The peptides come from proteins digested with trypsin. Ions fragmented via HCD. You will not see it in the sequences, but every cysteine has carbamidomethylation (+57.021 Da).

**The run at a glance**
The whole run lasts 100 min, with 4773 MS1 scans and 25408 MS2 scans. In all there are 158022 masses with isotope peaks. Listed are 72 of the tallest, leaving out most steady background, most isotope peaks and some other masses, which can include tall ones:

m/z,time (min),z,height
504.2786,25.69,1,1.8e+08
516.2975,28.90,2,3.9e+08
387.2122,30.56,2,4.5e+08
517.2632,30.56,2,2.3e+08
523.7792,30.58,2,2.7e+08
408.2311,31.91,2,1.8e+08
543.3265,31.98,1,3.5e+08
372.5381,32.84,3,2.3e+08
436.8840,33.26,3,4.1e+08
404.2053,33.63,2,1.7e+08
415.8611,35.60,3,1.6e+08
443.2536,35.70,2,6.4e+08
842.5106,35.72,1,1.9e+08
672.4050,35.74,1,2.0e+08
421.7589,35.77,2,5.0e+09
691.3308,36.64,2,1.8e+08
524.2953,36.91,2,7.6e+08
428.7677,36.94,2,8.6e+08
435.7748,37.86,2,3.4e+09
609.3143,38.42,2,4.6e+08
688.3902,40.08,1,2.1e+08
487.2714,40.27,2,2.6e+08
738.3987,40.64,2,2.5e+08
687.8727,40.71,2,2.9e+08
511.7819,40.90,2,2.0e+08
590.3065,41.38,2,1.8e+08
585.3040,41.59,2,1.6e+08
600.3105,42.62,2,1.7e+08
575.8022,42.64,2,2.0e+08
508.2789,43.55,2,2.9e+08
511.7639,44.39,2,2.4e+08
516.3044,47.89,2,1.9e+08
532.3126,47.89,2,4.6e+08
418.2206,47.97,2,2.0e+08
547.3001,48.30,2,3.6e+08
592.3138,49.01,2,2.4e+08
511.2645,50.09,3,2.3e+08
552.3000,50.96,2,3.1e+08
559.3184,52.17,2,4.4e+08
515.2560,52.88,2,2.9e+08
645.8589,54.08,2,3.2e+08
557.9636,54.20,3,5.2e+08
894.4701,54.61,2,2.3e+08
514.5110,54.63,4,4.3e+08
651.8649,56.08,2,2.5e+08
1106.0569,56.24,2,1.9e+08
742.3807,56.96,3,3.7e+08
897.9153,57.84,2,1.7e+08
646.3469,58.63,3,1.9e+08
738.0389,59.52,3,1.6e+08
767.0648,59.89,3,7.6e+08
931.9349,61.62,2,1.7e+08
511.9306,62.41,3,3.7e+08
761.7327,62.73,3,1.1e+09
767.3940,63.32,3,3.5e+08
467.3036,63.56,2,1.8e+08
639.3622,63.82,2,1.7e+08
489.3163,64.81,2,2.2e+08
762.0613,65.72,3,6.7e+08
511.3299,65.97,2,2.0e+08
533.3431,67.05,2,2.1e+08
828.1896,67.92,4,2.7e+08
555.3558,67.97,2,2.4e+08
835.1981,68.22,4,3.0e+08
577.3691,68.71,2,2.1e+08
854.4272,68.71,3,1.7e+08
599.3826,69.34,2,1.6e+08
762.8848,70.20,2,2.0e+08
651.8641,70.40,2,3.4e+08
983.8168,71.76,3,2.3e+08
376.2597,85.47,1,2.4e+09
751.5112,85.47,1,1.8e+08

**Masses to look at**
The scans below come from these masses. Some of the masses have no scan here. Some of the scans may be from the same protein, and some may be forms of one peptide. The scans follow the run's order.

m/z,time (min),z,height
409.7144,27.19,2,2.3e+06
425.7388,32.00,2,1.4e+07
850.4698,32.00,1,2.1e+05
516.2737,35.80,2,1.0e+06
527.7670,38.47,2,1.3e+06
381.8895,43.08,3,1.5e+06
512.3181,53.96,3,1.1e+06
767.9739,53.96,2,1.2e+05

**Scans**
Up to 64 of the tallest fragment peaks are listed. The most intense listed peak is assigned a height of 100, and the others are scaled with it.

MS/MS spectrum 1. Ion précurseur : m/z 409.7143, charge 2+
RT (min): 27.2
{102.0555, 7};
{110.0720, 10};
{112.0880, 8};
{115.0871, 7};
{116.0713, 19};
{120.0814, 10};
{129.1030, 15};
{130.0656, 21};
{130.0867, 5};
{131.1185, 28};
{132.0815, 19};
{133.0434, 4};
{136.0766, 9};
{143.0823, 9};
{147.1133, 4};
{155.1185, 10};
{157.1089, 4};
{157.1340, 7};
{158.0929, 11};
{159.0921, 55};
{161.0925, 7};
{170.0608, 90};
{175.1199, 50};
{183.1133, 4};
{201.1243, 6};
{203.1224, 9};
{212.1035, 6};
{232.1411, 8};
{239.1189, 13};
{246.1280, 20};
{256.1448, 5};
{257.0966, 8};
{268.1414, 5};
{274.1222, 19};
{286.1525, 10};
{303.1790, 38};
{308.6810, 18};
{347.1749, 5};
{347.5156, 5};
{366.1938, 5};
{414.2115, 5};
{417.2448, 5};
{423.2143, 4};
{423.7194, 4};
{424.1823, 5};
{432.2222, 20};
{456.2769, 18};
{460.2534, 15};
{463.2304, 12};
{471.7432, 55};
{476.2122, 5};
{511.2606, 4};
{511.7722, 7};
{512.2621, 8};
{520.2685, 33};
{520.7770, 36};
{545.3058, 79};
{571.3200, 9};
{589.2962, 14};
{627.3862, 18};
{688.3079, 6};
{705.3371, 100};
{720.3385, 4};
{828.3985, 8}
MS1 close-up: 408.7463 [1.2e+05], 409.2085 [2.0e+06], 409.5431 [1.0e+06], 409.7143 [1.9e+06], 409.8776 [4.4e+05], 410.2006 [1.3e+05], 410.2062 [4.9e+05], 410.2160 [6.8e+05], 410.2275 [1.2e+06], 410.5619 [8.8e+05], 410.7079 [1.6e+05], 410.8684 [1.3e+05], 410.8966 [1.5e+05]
First choice: SWELGAR
Certainty: 55%
Alternatives: SWLEGAR, 20%
Assigned peaks, taking the likeliest candidate: 175.1199 is y1 +R, 303.1790 is y3 +GA, 545.3058 is y5 +EL, 366.1938 is y6 2+ +W, 274.1222 is b2 +SW, 157.1089 is y1-H2O, 158.0929 is y1-NH3, 286.1525 is y3-NH3, 246.1280 is a2, 102.0555 is immonium E, 112.0880 is immonium R-NH3, 159.0921 is immonium W

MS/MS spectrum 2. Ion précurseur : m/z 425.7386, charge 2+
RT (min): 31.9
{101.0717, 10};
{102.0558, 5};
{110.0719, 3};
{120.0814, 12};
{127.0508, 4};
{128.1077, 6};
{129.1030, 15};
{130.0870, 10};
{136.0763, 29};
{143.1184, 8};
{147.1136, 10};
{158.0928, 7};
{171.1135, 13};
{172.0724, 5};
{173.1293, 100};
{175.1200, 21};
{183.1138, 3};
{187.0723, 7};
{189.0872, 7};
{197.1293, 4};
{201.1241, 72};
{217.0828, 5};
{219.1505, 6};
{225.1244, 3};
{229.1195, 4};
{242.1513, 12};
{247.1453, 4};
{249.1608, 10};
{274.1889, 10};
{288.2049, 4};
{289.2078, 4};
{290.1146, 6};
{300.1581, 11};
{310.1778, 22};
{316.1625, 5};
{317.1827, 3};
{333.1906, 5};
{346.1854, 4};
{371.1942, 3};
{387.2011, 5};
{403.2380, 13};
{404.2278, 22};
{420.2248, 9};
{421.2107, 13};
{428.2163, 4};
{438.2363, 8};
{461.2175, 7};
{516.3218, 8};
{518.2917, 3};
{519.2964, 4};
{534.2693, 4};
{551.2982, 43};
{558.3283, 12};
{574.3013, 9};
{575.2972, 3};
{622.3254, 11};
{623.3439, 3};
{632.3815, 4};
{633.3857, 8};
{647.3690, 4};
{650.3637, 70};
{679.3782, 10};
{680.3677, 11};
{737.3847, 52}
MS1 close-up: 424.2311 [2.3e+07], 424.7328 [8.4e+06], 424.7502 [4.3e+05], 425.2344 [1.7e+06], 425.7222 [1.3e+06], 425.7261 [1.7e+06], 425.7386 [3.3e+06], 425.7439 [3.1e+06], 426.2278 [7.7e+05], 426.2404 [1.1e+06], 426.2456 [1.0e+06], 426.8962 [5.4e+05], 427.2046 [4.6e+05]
First choice: LGEIQYK
Certainty: 90%
Assigned peaks: 147.1136 is y1 +K, 310.1778 is y2 +Y, 438.2363 is y3 +Q, 680.3677 is y5 +EI, 737.3847 is y6 +G, 171.1135 is b2 +LG, 300.1581 is b3 +E, 129.1030 is y1-H2O, 130.0870 is y1-NH3, 420.2248 is y3-H2O, 421.2107 is y3-NH3, 143.1184 is a2, 371.1942 is int(EIQ), 428.2163 is int(GEIQ), 101.0717 is immonium Q, 102.0558 is immonium E, 136.0763 is immonium Y

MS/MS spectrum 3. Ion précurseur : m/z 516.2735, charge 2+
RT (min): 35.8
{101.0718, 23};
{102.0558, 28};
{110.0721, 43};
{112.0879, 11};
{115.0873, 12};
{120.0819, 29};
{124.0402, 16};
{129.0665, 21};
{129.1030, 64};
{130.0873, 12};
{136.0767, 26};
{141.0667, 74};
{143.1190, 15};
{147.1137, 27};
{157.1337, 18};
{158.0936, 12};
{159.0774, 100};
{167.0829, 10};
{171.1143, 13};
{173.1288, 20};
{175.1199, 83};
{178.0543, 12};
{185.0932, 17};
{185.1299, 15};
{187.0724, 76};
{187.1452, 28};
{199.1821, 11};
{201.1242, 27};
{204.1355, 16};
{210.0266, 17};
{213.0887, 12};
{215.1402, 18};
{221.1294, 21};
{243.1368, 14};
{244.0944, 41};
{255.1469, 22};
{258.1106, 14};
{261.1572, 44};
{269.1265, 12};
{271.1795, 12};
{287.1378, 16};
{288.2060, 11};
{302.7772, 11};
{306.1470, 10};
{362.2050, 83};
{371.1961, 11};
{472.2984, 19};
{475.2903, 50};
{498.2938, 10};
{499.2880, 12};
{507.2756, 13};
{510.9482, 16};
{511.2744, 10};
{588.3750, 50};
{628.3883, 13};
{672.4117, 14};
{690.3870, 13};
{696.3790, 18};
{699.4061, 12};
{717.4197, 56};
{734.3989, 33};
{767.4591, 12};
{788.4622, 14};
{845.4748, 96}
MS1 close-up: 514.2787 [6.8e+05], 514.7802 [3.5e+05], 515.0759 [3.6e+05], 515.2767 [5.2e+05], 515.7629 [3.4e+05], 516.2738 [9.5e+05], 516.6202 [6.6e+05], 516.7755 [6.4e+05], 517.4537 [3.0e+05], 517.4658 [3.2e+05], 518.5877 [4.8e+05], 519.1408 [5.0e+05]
First choice: GEGAELLTGGK
Certainty: 99%
Assigned peaks: 147.1137 is y1 +K, 204.1355 is y2 +G, 261.1572 is y3 +G, 362.2050 is y4 +T, 475.2903 is y5 +L, 588.3750 is y6 +L, 717.4197 is y7 +E, 788.4622 is y8 +A, 845.4748 is y9 +G, 187.0724 is b2 +GE, 244.0944 is b3 +G, 129.1030 is y1-H2O, 130.0873 is y1-NH3, 699.4061 is y7-H2O, 159.0774 is a2, 101.0718 is int(GA-CO), 129.0665 is int(GA), 187.1452 is int(LT-CO), 215.1402 is int(LT), 243.1368 is int(EL), 258.1106 is int(EGA), 371.1961 is int(GAEL), 102.0558 is immonium E

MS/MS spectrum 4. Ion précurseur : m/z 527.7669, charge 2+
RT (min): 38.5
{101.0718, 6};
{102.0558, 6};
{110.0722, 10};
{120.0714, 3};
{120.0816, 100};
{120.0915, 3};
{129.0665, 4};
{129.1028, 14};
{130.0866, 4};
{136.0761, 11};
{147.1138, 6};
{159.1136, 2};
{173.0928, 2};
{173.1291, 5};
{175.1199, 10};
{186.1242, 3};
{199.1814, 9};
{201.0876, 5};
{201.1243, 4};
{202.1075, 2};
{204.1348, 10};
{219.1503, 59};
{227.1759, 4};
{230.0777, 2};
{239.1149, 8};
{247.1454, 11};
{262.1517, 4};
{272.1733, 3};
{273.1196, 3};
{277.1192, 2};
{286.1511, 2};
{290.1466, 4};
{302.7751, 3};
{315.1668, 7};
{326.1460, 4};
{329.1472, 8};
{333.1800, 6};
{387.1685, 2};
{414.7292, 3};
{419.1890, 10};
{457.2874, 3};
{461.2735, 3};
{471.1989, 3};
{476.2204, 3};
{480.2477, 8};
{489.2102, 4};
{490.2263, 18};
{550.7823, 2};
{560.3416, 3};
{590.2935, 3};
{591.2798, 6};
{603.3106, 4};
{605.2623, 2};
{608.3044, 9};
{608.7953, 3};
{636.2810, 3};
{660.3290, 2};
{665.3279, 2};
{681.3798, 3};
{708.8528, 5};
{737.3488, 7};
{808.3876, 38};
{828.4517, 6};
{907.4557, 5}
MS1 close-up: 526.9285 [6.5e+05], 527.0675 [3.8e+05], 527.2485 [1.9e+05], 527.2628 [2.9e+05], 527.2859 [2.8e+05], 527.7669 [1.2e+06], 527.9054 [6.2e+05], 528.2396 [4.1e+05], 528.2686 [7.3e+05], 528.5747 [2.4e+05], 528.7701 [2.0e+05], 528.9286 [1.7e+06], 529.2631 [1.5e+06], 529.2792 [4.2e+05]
First choice: FVAEQFEGK
Certainty: 99%
Assigned peaks: 147.1138 is y1 +K, 204.1348 is y2 +G, 333.1800 is y3 +E, 480.2477 is y4 +F, 608.3044 is y5 +Q, 737.3488 is y6 +E, 808.3876 is y7 +A, 907.4557 is y8 +V, 247.1454 is b2 +FV, 129.1028 is y1-H2O, 130.0866 is y1-NH3, 186.1242 is y2-H2O, 315.1668 is y3-H2O, 590.2935 is y5-H2O, 591.2798 is y5-NH3, 219.1503 is a2, 173.0928 is int(AE-CO), 201.0876 is int(AE), 277.1192 is int(FE), 329.1472 is int(AEQ), 101.0718 is immonium Q, 102.0558 is immonium E, 120.0816 is immonium F

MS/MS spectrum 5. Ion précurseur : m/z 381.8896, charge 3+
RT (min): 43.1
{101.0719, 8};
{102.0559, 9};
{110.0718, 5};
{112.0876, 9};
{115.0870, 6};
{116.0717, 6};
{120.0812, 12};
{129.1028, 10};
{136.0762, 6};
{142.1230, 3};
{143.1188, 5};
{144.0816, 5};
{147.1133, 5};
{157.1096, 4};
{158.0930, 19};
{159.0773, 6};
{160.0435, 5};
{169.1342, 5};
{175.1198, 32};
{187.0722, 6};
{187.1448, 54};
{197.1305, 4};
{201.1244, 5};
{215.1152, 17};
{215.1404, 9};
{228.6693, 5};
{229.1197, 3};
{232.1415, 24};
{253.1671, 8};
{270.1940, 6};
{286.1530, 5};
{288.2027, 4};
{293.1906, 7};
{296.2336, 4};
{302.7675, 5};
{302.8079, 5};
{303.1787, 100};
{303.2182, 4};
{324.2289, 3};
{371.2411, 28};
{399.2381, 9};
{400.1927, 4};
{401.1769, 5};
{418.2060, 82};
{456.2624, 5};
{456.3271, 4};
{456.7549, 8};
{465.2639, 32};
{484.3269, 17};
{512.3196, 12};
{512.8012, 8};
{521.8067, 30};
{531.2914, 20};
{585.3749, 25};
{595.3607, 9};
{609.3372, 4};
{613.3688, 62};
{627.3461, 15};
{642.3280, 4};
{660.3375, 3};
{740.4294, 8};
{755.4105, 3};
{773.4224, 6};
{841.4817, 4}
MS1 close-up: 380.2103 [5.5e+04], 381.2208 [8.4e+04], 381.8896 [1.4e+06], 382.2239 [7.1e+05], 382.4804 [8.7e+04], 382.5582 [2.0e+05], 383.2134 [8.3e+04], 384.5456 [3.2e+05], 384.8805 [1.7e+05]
First choice: TLERLLADGR
Certainty: 75%
Alternatives: TLERLLDAGR, 20%
Assigned peaks, taking the likeliest candidate: 175.1198 is y1 +R, 232.1415 is y2 +G, 418.2060 is y4 +AD, 531.2914 is y5 +L, 465.2639 is y8 2+ +ERL, 521.8067 is y9 2+ +L, 215.1404 is b2 +TL, 613.3688 is b5 +ERL, 157.1096 is y1-H2O, 158.0930 is y1-NH3, 215.1152 is y2-NH3, 400.1927 is y4-H2O, 401.1769 is y4-NH3, 627.3461 is y6-NH3, 456.2624 is y8-H2O 2+, 512.8012 is y9-H2O 2+, 197.1305 is b2-H2O, 595.3607 is b5-H2O, 187.1448 is a2, 585.3749 is a5, 159.0773 is int(AD-CO), 187.0722 is int(AD), 270.1940 is int(RL), 286.1530 is int(ER), 399.2381 is int(LER), 512.3196 is int(LERL), 102.0559 is immonium E, 112.0876 is immonium R-NH3

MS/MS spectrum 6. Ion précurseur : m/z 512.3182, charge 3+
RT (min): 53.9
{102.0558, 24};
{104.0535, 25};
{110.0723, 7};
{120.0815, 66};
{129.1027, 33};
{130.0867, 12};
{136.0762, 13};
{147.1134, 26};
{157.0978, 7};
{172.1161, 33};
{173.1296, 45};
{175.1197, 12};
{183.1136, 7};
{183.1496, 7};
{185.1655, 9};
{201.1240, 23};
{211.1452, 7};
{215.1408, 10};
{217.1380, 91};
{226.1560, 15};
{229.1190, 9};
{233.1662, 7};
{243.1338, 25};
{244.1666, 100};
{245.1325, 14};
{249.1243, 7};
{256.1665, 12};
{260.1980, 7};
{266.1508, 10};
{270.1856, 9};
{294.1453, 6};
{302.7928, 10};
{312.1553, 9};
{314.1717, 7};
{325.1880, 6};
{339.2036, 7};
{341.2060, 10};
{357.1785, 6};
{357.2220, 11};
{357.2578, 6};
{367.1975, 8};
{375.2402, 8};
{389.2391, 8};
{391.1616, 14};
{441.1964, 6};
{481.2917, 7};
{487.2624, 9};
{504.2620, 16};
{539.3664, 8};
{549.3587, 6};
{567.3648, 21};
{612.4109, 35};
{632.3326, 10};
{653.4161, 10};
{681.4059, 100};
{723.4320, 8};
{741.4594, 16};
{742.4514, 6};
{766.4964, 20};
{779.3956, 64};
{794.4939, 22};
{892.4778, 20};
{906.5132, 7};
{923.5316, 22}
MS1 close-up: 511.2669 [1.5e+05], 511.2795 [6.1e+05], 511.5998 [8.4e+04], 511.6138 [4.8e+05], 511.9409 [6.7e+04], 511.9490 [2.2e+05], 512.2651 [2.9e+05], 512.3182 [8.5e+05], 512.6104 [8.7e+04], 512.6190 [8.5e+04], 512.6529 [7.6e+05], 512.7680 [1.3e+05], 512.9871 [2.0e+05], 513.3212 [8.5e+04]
First choice: TVRPLNIEVGVLPK
Certainty: 99%
Assigned peaks: 147.1134 is y1 +K, 244.1666 is y2 +P, 612.4109 is y6, 741.4594 is y7 +E, 201.1240 is b2 +TV, 357.2220 is b3 +R, 567.3648 is b5 +PL, 681.4059 is b6 +N, 341.2060 is b6 2+, 794.4939 is b7 +I, 923.5316 is b8 +E, 129.1027 is y1-H2O, 130.0867 is y1-NH3, 226.1560 is y2-H2O, 183.1136 is b2-H2O, 549.3587 is b5-H2O, 389.2391 is b7-NH3 2+, 906.5132 is b8-NH3, 173.1296 is a2, 539.3664 is a5, 653.4161 is a6, 766.4964 is a7, 256.1665 is int(VGV), 325.1880 is int(PLN), 357.1785 is int(NIE), 481.2917 is int(RPLN), 102.0558 is immonium E

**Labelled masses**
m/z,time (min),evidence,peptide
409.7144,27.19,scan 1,SWELGAR (uncertain)
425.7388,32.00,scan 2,LGEIQYK
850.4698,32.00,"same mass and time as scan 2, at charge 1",LGEIQYK
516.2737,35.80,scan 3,GEGAELLTGGK
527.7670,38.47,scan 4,FVAEQFEGK
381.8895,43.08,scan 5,TLERLLADGR (uncertain)
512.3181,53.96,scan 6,TVRPLNIEVGVLPK
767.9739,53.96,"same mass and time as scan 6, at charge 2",TVRPLNIEVGVLPK